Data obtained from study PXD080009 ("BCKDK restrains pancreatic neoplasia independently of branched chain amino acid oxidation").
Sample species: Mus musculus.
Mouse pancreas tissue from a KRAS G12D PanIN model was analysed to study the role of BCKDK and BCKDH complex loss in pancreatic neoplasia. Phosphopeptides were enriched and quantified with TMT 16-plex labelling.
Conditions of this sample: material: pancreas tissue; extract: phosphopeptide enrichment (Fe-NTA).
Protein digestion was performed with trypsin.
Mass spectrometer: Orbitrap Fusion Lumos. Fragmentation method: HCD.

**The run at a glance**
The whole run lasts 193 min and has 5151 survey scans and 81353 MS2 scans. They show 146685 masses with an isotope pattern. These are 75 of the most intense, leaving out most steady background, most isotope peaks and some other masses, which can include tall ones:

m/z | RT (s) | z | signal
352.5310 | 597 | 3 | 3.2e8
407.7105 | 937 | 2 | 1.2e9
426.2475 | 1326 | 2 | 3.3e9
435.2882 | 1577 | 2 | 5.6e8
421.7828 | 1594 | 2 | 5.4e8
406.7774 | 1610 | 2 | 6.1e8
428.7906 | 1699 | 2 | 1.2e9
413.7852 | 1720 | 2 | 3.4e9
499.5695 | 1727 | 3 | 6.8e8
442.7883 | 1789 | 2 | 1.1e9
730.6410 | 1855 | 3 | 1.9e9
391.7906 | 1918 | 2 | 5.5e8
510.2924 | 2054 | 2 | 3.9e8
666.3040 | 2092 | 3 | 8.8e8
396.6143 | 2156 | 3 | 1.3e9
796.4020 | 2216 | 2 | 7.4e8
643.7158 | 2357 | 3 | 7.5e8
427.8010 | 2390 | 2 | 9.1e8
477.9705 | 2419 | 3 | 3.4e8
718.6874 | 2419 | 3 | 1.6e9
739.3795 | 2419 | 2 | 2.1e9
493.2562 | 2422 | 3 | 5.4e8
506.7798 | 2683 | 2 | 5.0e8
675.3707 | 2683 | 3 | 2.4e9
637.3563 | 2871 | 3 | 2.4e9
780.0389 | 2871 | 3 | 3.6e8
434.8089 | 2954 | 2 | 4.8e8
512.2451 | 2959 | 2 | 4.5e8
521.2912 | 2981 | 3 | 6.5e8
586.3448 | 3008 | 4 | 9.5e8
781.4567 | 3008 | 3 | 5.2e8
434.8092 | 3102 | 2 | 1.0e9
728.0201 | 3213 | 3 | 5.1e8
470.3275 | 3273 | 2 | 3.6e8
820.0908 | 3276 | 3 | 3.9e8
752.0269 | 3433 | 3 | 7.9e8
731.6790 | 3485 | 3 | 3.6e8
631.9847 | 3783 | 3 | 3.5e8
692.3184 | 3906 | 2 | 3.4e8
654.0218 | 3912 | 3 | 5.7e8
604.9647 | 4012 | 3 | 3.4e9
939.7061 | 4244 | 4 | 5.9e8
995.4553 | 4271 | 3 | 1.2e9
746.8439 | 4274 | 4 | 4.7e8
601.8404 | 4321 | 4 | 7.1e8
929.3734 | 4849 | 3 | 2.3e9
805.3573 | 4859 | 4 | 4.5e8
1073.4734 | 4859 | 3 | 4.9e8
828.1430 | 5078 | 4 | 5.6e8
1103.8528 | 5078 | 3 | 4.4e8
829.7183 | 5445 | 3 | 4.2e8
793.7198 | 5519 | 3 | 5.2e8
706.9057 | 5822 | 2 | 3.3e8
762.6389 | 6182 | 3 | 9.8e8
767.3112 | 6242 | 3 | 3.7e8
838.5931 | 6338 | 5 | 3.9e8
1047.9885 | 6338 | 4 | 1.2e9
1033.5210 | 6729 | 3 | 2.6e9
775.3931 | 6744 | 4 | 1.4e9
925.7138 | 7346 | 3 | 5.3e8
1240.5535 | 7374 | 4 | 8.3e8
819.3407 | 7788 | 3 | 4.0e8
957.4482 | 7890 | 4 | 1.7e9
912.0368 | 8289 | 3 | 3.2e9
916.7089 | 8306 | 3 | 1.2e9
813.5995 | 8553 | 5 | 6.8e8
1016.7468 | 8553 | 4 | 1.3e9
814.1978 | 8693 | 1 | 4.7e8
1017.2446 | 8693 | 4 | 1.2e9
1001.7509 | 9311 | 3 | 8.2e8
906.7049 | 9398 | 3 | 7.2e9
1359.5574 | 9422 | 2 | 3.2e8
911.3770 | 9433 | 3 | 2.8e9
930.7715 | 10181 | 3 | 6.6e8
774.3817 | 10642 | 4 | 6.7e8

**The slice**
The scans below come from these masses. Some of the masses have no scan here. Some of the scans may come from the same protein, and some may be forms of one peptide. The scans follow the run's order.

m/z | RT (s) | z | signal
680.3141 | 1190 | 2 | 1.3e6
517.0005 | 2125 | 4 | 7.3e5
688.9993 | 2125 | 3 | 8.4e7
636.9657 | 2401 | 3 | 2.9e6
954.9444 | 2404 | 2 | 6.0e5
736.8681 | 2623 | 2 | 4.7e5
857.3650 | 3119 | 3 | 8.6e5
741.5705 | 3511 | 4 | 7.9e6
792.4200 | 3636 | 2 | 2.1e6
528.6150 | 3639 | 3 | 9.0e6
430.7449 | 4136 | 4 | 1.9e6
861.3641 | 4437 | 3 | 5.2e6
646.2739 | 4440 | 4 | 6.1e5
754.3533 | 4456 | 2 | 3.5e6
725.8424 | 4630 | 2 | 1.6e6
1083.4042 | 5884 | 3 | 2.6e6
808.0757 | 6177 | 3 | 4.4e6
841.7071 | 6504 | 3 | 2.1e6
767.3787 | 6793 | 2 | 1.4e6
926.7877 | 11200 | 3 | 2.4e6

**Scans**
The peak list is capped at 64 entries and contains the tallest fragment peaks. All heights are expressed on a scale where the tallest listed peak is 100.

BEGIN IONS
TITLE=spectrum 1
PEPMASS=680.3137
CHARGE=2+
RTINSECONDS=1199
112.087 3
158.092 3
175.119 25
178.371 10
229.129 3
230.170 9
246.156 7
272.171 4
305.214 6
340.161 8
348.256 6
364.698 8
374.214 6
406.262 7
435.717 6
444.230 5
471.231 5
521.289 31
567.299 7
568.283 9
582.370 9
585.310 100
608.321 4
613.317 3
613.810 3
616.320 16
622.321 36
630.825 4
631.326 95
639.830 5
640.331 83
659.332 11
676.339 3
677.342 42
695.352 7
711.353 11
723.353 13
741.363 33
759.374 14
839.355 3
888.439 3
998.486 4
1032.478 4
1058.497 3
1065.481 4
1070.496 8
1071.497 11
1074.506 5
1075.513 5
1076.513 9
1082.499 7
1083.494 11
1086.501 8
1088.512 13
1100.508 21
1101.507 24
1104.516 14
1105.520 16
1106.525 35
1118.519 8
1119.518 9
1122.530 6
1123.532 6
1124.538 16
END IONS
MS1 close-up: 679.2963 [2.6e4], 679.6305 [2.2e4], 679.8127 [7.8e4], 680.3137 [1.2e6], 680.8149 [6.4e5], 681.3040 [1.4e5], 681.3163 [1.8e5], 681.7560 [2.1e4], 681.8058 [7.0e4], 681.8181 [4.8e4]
Peptide: (tmtpro)-TDSS(ph)PNQAR, almost certain
Protein: Polypyrimidine tract-binding protein 1 (Ptbp1, P17225)
Assigned peaks: 585.310 [y5+]; 631.326 [p-H3PO4++]; 677.342 [b4-H3PO4+]; 741.363 [y7-H3PO4+]; 521.289 [b2+]; 175.119 [y1+]; 568.283 [y5-NH3+]; 340.161 [int PNQ]; 246.156 [y2+]; 406.262 [b1+]; 374.214 [y3+]; 305.214 [tag ion]; 471.231 [y4-NH3+]; 608.321 [b3+]; 888.439 [b6-H3PO4+]; 229.129 [y2-NH3+]; 112.087 [R-NH3 immonium]; 158.092 [y1-NH3+]

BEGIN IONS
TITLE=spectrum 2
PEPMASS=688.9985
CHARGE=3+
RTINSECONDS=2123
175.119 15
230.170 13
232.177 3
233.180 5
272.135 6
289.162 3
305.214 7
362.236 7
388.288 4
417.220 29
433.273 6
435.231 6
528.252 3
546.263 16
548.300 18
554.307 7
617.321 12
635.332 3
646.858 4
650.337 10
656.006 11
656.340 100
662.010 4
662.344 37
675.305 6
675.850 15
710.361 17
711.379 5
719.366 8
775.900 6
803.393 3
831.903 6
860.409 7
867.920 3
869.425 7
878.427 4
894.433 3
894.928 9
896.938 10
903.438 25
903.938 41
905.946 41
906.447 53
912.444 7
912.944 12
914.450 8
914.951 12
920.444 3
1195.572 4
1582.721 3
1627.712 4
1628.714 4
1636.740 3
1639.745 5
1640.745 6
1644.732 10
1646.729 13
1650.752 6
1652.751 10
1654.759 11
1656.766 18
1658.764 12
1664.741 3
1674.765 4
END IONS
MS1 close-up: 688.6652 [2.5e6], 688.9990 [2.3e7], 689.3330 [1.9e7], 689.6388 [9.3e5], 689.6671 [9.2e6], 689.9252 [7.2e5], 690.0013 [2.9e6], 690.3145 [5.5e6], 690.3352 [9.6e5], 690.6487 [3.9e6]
Peptide: (tmtpro)-GADS(ph)GGEK(tmtpro)EEGANR, almost certain
Protein: Protein PBDC1 (Pbdc1, Q9D0B6)
Assigned peaks: 656.340 [p-H3PO4+++]; 417.220 [y4+]; 548.300 [b3+]; 710.361 [y11-H3PO4++]; 546.263 [y5+]; 675.850 [y10++]; 175.119 [y1+]; 617.321 [b4-H3PO4+]; 305.214 [tag ion]; 860.409 [b7-H3PO4+]; 554.307 [y7++]; 362.236 [b1+]; 272.135 [y2-NH3+]; 675.305 [y6+]; 433.273 [b2+]; 775.900 [b10-H3PO4++]; 711.379 [b9-H3PO4++]; 646.858 [b8-H3PO4++]; 289.162 [y2+]; 528.252 [y5-H2O+]; 803.393 [y13-H3PO4++]

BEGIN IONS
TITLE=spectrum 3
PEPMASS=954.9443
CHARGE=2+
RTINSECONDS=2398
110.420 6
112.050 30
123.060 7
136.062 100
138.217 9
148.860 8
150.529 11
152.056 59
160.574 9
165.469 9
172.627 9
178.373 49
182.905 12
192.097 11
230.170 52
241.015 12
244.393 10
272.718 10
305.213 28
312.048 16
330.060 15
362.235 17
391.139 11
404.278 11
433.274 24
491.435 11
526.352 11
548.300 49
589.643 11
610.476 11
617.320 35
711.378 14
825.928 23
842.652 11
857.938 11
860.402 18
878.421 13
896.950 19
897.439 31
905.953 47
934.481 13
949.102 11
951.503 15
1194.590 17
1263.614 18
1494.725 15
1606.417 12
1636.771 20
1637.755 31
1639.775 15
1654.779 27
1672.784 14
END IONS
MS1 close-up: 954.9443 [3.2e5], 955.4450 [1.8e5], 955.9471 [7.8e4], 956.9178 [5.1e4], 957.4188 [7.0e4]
Compared with scan 2, this peptide measures about 156.10 Da lighter. Shared peaks include scan 2's b1+, b2+ and b3+.
Peptide: (tmtpro)-GADS(ph)GGEK(tmtpro)EEGAN, almost certain
Protein: Protein PBDC1 (Pbdc1, Q9D0B6)
Assigned peaks: 548.300 [b3+]; 905.953 [p-H3PO4++]; 617.320 [b4-H3PO4+]; 305.213 [tag ion]; 433.274 [b2+]; 860.402 [b7-H3PO4+]; 1263.614 [y10-H3PO4+]; 362.235 [b1+]; 1194.590 [y9+]; 951.503 [y6+]; 711.378 [b9-H3PO4++]; 934.481 [y6-NH3+]

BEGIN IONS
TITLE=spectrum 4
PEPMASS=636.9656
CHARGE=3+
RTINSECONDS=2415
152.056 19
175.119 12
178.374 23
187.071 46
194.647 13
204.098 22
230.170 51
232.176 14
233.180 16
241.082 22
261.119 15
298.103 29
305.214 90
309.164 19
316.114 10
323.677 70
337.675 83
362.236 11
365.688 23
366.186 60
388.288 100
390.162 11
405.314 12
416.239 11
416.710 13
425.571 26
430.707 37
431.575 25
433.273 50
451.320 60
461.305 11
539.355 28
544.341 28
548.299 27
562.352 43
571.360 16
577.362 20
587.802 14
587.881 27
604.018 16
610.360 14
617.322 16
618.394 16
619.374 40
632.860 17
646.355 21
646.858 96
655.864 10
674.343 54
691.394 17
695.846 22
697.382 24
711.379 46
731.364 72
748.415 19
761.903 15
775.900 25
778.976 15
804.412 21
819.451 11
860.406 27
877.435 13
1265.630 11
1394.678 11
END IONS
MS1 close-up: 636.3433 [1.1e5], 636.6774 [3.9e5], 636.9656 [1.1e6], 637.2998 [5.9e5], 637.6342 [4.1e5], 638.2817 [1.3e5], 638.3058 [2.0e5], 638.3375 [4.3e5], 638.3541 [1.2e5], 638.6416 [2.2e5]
The same neutral mass as scan 3, in a different charge state and at about the same time. The peaks in common include scan 3's b1+, b2+ and b3+.
Peptide: (tmtpro)-GADS(ph)GGEK(tmtpro)EEGAN, almost certain
Protein: Protein PBDC1 (Pbdc1, Q9D0B6)
Assigned peaks: 646.858 [b8-H3PO4++]; 305.214 [tag ion]; 731.364 [b6-H3PO4+]; 674.343 [b5-H3PO4+]; 433.273 [b2+]; 187.071 [y2-NH3+]; 711.379 [b9-H3PO4++]; 619.374 [int GEK(tmtpro)]; 298.103 [int EEG-H2O]; 860.406 [b7-H3PO4+]; 548.299 [b3+]; 775.900 [b10-H3PO4++]; 695.846 [b8++]; 204.098 [y2+]; 804.412 [b11-H3PO4++]; 748.415 [int GEK(tmtpro)E]; 691.394 [int EK(tmtpro)E]; 617.322 [b4-H3PO4+]; 261.119 [y3+]; 390.162 [y4+]; 362.236 [b1+]; 316.114 [int EEG]

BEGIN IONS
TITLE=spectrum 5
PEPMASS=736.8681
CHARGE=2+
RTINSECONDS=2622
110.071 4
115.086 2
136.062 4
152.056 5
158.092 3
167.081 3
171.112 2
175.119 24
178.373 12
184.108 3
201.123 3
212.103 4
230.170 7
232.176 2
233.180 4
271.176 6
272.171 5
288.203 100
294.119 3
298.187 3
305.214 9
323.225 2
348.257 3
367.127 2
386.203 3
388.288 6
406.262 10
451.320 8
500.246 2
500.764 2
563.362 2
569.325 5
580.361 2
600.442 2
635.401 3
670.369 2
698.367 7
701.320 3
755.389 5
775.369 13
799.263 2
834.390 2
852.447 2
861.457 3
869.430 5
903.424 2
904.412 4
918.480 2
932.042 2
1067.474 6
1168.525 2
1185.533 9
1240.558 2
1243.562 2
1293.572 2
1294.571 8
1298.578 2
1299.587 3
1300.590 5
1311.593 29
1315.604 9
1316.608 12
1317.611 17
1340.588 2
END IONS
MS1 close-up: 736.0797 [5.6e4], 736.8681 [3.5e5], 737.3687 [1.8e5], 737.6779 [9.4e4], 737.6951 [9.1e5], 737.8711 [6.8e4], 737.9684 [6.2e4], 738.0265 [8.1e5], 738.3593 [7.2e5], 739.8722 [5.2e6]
Peptide: (tmtpro)-TYEGNSNDIR, almost certain
Protein: Drebrin-like protein (Dbnl, Q62418)
Assigned peaks: 288.203 [y2+]; 175.119 [y1+]; 775.369 [y7+]; 406.262 [b1+]; 1185.533 [b8+]; 305.214 [tag ion]; 698.367 [b3+]; 1067.474 [y9+]; 271.176 [y2-NH3+]; 569.325 [b2+]; 755.389 [b4+]; 869.430 [b5+]; 904.412 [y8+]; 158.092 [y1-NH3+]; 701.320 [y6-NH3+]; 386.203 [y3-NH3+]; 500.246 [y4-NH3+]; 670.369 [a3+]

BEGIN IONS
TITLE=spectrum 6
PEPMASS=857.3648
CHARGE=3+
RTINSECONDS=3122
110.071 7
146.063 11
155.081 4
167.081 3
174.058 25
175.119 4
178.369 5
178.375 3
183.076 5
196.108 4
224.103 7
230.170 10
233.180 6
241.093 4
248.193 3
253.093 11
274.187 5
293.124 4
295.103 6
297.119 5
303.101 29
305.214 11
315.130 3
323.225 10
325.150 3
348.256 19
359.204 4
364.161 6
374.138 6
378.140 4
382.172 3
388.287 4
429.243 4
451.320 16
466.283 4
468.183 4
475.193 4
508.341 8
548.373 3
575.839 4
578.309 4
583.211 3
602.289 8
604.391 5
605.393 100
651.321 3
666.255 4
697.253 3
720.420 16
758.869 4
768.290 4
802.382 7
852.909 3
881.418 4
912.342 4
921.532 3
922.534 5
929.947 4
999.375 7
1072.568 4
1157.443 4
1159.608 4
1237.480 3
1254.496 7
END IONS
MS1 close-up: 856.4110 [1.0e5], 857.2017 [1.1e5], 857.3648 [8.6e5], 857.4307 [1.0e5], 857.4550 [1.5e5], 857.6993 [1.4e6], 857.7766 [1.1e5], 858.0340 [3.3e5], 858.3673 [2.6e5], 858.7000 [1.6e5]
Peptide: (ac)-MEANGS(ph)PGTSGSANDSQHDPGK(tmtpro), almost certain
Protein: RNA-binding protein Musashi homolog 2 (Msi2, Q920Q6)
Assigned peaks: 605.393 [y3+]; 303.101 [b2+]; 174.058 [b1+]; 451.320 [y1+]; 720.420 [y4+]; 146.063 [a1+]; 305.214 [tag ion]; 253.093 [int HD]; 508.341 [y2+]; 802.382 [y13++]; 110.071 [H immonium]; 374.138 [b3+]; 297.119 [int EAN-H2O]; 758.869 [y12++]; 155.081 [int PG]; 1072.568 [y7+]; 768.290 [b8-H3PO4+]; 429.243 [y5++]; 468.183 [int DSQH]; 929.947 [y16++]; 881.418 [y15++]; 315.130 [int EAN]; 651.321 [y9++]; 852.909 [y14++]

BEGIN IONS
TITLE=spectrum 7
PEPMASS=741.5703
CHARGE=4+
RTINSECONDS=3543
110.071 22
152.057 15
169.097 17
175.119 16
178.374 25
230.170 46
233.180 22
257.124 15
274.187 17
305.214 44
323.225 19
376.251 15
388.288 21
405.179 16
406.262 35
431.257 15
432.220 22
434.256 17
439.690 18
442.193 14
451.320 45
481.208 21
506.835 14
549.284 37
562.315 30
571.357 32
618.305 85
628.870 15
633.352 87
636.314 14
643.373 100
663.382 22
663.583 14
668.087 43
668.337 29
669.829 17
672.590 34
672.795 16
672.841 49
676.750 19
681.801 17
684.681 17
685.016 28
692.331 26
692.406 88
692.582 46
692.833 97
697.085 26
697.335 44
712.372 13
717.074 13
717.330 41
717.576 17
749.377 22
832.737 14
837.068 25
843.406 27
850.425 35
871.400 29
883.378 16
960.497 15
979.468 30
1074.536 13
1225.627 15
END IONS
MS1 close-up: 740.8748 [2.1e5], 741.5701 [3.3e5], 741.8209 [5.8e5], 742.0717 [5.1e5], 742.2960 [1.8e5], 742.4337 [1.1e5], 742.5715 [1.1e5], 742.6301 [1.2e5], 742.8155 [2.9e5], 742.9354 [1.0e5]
Peptide: not identified

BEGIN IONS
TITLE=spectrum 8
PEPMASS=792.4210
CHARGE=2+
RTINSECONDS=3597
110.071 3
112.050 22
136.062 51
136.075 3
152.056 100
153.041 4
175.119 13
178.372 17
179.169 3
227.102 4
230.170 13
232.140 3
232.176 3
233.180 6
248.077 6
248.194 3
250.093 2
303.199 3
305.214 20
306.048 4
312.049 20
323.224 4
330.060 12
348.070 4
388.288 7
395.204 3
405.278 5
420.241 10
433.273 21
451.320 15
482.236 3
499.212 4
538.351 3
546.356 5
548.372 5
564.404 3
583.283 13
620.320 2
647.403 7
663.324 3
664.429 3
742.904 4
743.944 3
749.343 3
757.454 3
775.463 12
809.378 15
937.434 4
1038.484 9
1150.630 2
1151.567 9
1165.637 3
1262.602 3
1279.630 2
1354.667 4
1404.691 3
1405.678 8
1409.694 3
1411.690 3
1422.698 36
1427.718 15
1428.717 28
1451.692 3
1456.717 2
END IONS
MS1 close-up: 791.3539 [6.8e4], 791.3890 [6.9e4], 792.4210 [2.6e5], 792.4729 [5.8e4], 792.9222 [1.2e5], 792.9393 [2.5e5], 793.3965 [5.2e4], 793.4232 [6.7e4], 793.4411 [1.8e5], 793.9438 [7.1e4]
Peptide: (tmtpro)-QLTQPETSYGR, almost certain
Protein: Drebrin-like protein (Dbnl, Q62418)
Assigned peaks: 433.273 [b1+]; 305.214 [tag ion]; 809.378 [y7+]; 175.119 [y1+]; 583.283 [y5+]; 775.463 [b4+]; 1151.567 [y10+]; 1038.484 [y9+]; 647.403 [b3+]; 405.278 [a1+]; 546.356 [b2+]; 937.434 [y8+]; 482.236 [y4+]; 757.454 [b4-H2O+]; 136.075 [Y immonium]; 395.204 [y3+]; 232.140 [y2+]

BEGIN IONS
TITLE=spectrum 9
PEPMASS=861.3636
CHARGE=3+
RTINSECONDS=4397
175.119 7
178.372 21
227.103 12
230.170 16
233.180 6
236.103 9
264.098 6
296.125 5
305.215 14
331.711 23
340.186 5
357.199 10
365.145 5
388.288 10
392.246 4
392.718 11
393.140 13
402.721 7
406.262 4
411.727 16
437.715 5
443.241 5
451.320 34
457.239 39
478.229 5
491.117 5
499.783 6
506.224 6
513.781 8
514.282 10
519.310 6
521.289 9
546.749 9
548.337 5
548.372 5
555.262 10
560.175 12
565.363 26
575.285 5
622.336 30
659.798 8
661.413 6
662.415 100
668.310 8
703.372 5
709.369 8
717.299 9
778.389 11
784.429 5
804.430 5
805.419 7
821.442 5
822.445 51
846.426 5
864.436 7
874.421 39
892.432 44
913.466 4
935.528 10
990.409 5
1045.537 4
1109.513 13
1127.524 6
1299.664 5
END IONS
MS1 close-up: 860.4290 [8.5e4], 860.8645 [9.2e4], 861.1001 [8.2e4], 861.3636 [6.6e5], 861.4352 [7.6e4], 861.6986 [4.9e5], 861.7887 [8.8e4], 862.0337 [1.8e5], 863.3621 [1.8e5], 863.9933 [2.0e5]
Peptide: (tmtpro)-SETSS(ph)NPS(ph)S(ph)PEIC(cam)PNK(tmtpro), highly likely; or (tmtpro)-SETS(ph)SNPS(ph)S(ph)PEIC(cam)PNK(tmtpro), less likely
These differ only in where the modification sits.
Protein: Rap1 GTPase-activating protein 2 (Rap1gap2, Q5SVL6)
Assigned peaks for the first candidate: 662.415 [y3+]; 822.445 [y4+]; 892.432 [b6-H3PO4+]; 451.320 [y1+]; 622.336 [b3+]; 565.363 [y2+]; 331.711 [y3++]; 411.727 [y4++]; 305.215 [tag ion]; 227.103 [int PE]; 778.389 [b5-H3PO4+]; 935.528 [y5+]; 521.289 [b2+]; 709.369 [b4+]; 805.419 [y4-NH3+]; 990.409 [b6+]; 340.186 [int PEI]; 804.430 [y4-H2O+]; 548.337 [y2-NH3+]; 392.246 [b1+]

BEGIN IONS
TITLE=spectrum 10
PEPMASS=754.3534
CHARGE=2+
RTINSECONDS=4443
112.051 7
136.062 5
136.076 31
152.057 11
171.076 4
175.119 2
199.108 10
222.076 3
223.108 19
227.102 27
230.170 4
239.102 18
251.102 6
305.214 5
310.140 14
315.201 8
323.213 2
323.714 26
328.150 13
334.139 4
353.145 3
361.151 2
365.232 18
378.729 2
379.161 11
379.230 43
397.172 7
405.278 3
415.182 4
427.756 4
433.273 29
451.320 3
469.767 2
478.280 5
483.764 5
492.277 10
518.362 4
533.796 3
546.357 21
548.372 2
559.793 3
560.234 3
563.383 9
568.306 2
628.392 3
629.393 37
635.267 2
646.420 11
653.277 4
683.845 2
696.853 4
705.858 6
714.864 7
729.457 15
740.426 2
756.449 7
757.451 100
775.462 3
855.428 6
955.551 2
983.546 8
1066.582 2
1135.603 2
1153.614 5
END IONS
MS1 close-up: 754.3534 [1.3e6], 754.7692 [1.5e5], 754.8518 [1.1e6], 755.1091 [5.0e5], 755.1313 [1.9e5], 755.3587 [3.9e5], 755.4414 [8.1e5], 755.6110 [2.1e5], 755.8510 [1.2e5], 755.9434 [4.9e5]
Peptide: (tmtpro)-QLT(ph)QPETSYG, almost certain
Protein: Drebrin-like protein (Dbnl, Q62418)
Assigned peaks: 757.451 [b4-H3PO4+]; 629.393 [b3-H3PO4+]; 136.076 [Y immonium]; 433.273 [b1+]; 227.102 [int PE]; 546.357 [b2+]; 223.108 [int SY-CO]; 239.102 [y2+]; 310.140 [int PET-H2O]; 328.150 [int PET]; 199.108 [int PE-CO]; 983.546 [b6-H3PO4+]; 251.102 [int SY]; 855.428 [b4+]; 305.214 [tag ion]; 518.362 [a2+]; 653.277 [y6+]; 415.182 [int PETS]; 405.278 [a1+]; 635.267 [y6-H2O+]

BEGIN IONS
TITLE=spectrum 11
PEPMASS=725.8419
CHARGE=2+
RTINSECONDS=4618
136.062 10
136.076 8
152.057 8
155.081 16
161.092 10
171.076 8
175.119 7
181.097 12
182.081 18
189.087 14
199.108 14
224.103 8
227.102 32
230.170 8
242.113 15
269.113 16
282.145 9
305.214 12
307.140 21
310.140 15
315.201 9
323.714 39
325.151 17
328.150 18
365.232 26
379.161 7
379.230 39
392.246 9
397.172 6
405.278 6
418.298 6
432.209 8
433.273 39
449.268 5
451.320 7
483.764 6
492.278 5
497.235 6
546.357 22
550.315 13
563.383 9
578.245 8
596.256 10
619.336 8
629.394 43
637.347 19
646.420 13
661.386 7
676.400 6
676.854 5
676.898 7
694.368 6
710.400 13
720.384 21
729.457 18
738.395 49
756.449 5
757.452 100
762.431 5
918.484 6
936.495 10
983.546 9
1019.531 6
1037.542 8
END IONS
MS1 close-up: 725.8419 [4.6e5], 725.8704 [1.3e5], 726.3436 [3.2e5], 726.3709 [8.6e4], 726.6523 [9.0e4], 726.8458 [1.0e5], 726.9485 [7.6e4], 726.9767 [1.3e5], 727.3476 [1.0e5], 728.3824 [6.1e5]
Relative to scan 10, the neutral mass is about 57.02 Da lighter. Shared peaks include scan 10's b1+ and b2+. Shifted by that mass: that scan's y2+ to 182.081 (y1+ here), y6+ to 596.256 (y5+ here).
Peptide: (tmtpro)-QLT(ph)QPETSY, almost certain
Protein: Drebrin-like protein (Dbnl, Q62418)
Assigned peaks: 757.452 [b4-H3PO4+]; 629.394 [b3-H3PO4+]; 433.273 [b1+]; 546.357 [b2+]; 328.150 [int PET]; 182.081 [y1+]; 269.113 [y2+]; 310.140 [int PET-H2O]; 305.214 [tag ion]; 596.256 [y5+]; 983.546 [b6-H3PO4+]; 578.245 [y5-H2O+]; 136.076 [Y immonium]; 405.278 [a1+]; 676.854 [p-H3PO4++]

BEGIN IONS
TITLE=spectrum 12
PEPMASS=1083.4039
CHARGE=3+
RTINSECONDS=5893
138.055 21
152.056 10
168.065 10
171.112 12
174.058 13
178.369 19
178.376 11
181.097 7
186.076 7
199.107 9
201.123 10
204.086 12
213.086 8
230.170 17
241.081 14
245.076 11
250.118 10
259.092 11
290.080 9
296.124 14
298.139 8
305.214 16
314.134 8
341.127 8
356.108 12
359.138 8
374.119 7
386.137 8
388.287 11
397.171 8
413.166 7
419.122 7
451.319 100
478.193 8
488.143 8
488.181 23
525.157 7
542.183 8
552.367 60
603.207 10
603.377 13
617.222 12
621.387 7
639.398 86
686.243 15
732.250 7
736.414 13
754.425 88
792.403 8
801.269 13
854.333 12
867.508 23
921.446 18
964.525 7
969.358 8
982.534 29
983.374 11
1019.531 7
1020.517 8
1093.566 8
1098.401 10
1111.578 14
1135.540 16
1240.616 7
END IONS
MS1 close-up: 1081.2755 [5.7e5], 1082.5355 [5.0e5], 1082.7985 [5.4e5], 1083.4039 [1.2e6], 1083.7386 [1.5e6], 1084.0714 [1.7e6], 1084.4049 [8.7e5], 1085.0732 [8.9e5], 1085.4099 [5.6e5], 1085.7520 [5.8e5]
Peptide: (ac)-MDPTC(cam)EES(ph)PAEDS(ph)NNEEEDLDSTK(tmtpro), about even; or (ac)-MDPT(ph)C(cam)EES(ph)PAEDSNNEEEDLDSTK(tmtpro), less likely
These differ only in where the modification sits.
Protein: WD repeat-containing protein 55 (Wdr55, Q9CX97)
Assigned peaks for the first candidate: 451.319 [y1+]; 754.425 [y4+]; 639.398 [y3+]; 552.367 [y2+]; 982.534 [y6+]; 488.181 [int PTC(cam)E]; 867.508 [y5+]; 305.214 [tag ion]; 1111.578 [y7+]; 296.124 [int DPT-H2O]; 241.081 [int EE-H2O]; 736.414 [y4-H2O+]; 174.058 [b1+]; 171.112 [int PT-CO]; 617.222 [int PTC(cam)EE]; 356.108 [int EED-H2O]; 259.092 [int EE]; 245.076 [int ED]; 290.080 [int C(cam)E]; 199.107 [int PT]; 341.127 [int PTC(cam)-H2O]; 298.139 [int PAE]; 213.086 [int DP]; 359.138 [int PTC(cam)]; 314.134 [int DPT]; 1093.566 [y7-H2O+]; 386.137 [b3+]; 374.119 [int EED]; 419.122 [int C(cam)EE]; 413.166 [int PAED]; 181.097 [int PT-H2O]; 1240.616 [y8+]; 964.525 [y6-H2O+]; 621.387 [y3-H2O+]

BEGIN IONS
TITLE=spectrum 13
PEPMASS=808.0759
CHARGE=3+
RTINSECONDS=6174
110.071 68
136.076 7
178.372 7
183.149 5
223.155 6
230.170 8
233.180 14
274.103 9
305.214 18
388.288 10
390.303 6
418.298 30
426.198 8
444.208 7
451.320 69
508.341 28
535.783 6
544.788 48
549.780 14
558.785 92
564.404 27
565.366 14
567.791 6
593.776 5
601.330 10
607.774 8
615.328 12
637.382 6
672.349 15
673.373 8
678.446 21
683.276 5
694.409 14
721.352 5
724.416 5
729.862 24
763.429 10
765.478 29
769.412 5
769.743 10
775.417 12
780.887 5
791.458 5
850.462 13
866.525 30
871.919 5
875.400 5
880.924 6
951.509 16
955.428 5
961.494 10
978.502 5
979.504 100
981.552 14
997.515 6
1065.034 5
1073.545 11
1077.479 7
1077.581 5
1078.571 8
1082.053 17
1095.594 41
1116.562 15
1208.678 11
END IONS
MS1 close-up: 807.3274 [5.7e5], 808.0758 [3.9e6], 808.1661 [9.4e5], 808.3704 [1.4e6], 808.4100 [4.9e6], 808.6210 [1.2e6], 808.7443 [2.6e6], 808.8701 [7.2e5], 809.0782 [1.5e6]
Peptide: (tmtpro)-LFES(ph)SEHINDTSNLK(tmtpro), more likely than not; or (tmtpro)-LFESS(ph)EHINDTSNLK(tmtpro), less likely
These differ only in where the modification sits.
Protein: Protein EVI2B (Evi2b, Q8VD58)
Assigned peaks for the first candidate: 979.504 [b6-H3PO4+]; 558.785 [b7-H3PO4++]; 451.320 [y1+]; 110.071 [H immonium]; 1095.594 [y7+]; 418.298 [b1+]; 866.525 [y5+]; 765.478 [y4+]; 564.404 [y2+]; 729.862 [b10-H3PO4++]; 678.446 [y3+]; 305.214 [tag ion]; 672.349 [b9-H3PO4++]; 1116.562 [b7-H3PO4+]; 565.366 [b2+]; 694.409 [b3+]; 981.552 [y6+]; 850.462 [b5-H3PO4+]; 615.328 [b8-H3PO4++]; 775.417 [p-H3PO4+++]; 1208.678 [y8+]; 763.429 [b4-H3PO4+]; 1078.571 [y7-NH3+]; 673.373 [y9++]; 607.774 [b7++]; 444.208 [int INDT]; 1077.479 [b6+]; 390.303 [a1+]; 880.924 [b13-H3PO4++]; 1077.581 [y7-H2O+]

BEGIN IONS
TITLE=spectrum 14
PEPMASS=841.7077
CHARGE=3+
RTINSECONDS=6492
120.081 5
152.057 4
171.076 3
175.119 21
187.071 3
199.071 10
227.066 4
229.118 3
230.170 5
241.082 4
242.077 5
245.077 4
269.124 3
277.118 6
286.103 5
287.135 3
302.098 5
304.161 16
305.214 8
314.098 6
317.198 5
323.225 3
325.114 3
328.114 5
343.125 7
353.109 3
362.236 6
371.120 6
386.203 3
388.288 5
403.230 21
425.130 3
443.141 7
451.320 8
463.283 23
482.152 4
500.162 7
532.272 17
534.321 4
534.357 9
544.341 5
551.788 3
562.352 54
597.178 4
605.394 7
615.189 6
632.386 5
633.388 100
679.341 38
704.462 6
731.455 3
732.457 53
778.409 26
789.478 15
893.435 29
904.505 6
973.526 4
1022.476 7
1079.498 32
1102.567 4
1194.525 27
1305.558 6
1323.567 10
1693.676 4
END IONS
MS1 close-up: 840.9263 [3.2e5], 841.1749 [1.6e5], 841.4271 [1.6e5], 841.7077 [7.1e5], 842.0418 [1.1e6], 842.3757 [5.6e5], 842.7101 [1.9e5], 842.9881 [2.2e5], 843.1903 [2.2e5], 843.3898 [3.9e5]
Peptide: (tmtpro)-GTVAVGDS(ph)EEDGEDVFEVER, almost certain
Protein: M-phase phosphoprotein 8 (Mphosph8, Q3TYA6)
Assigned peaks: 633.388 [b4+]; 562.352 [b3+]; 732.457 [b5+]; 679.341 [y5+]; 1079.498 [y9+]; 893.435 [y7+]; 1194.525 [y10+]; 778.409 [y6+]; 463.283 [b2+]; 403.230 [y3+]; 175.119 [y1+]; 532.272 [y4+]; 304.161 [y2+]; 789.478 [b6+]; 1323.567 [y11+]; 534.357 [a3+]; 305.214 [tag ion]; 605.394 [a4+]; 1022.476 [y8+]; 362.236 [b1+]; 904.505 [b7+]; 704.462 [a5+]; 277.118 [int FE]; 1305.558 [y11-H2O+]; 302.098 [int EDG]; 544.341 [b3-H2O+]; 120.081 [F immonium]; 973.526 [b8-H3PO4+]; 1693.676 [y15-H3PO4+]; 245.077 [int ED]; 1102.567 [b9-H3PO4+]; 227.066 [int ED-H2O]; 187.071 [int GE]; 229.118 [int EV]; 287.135 [y2-NH3+]; 386.203 [y3-NH3+]

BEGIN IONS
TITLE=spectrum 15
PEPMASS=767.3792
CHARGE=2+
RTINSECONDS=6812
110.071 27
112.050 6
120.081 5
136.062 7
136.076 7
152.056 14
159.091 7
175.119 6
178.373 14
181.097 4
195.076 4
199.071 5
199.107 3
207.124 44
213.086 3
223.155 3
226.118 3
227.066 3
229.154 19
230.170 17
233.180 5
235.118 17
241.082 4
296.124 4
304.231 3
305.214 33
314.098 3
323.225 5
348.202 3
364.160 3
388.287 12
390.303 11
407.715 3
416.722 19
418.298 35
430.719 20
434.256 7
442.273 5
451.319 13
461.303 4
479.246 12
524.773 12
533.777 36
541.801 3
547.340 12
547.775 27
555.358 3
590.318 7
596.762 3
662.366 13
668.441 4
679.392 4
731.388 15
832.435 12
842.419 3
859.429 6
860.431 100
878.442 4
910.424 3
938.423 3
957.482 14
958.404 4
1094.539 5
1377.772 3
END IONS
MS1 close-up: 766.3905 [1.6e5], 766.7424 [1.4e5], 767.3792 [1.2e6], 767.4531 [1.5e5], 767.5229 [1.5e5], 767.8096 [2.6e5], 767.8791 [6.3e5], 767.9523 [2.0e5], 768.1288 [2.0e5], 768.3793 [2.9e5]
Peptide: (tmtpro)-IEDS(ph)EPHIPL, almost certain
Protein: Plasma membrane calcium-transporting ATPase 1 (Atp2b1, G5E829)
Assigned peaks: 860.431 [b5-H3PO4+]; 418.298 [b1+]; 305.214 [tag ion]; 547.775 [b7-H3PO4++]; 110.071 [H immonium]; 229.154 [y2+]; 731.388 [b4-H3PO4+]; 957.482 [b6-H3PO4+]; 662.366 [b3+]; 547.340 [b2+]; 390.303 [a1+]; 1094.539 [b7-H3PO4+]; 958.404 [b5+]; 596.762 [b7++]; 364.160 [int EPH]; 348.202 [int PHI]

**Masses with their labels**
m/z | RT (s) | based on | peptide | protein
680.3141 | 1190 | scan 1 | (tmtpro)-TDSS(ph)PNQAR | Ptbp1
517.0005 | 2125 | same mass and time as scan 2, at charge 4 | (tmtpro)-GADS(ph)GGEK(tmtpro)EEGANR | Pbdc1
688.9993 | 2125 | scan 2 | (tmtpro)-GADS(ph)GGEK(tmtpro)EEGANR | Pbdc1
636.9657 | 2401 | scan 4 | (tmtpro)-GADS(ph)GGEK(tmtpro)EEGAN | Pbdc1
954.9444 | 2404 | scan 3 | (tmtpro)-GADS(ph)GGEK(tmtpro)EEGAN | Pbdc1
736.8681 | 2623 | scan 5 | (tmtpro)-TYEGNSNDIR | Dbnl
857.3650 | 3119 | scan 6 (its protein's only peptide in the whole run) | (ac)-MEANGS(ph)PGTSGSANDSQHDPGK(tmtpro) | Msi2 (rests on one peptide)
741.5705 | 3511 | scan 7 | unassigned | -
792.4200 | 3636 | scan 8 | (tmtpro)-QLTQPETSYGR | Dbnl
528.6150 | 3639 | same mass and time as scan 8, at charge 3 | (tmtpro)-QLTQPETSYGR | Dbnl
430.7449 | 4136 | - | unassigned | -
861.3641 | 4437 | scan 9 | (tmtpro)-SETSS(ph)NPS(ph)S(ph)PEIC(cam)PNK(tmtpro) (site uncertain) | Rap1gap2
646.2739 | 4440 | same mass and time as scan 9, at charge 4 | (tmtpro)-SETSS(ph)NPS(ph)S(ph)PEIC(cam)PNK(tmtpro) (site uncertain) | Rap1gap2
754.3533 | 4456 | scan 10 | (tmtpro)-QLT(ph)QPETSYG | Dbnl
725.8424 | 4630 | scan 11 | (tmtpro)-QLT(ph)QPETSY | Dbnl
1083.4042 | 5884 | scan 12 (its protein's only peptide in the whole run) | (ac)-MDPTC(cam)EES(ph)PAEDS(ph)NNEEEDLDSTK(tmtpro) (site uncertain) | Wdr55 (rests on one peptide)
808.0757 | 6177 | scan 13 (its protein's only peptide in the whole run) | (tmtpro)-LFES(ph)SEHINDTSNLK(tmtpro) (site uncertain) | Evi2b (rests on one peptide)
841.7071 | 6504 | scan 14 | (tmtpro)-GTVAVGDS(ph)EEDGEDVFEVER | Mphosph8
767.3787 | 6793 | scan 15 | (tmtpro)-IEDS(ph)EPHIPL | Atp2b1
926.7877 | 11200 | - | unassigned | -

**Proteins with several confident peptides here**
- Scans 2, 3 and 4: 2 peptides of Protein PBDC1 (Pbdc1, Q9D0B6). These scans cover residues 181-194 of its 198 residues.
- Scans 5, 8, 10 and 11: 4 peptides of Drebrin-like protein (Dbnl, Q62418). These scans cover residues 32-41 and 297-307 of its 436 residues.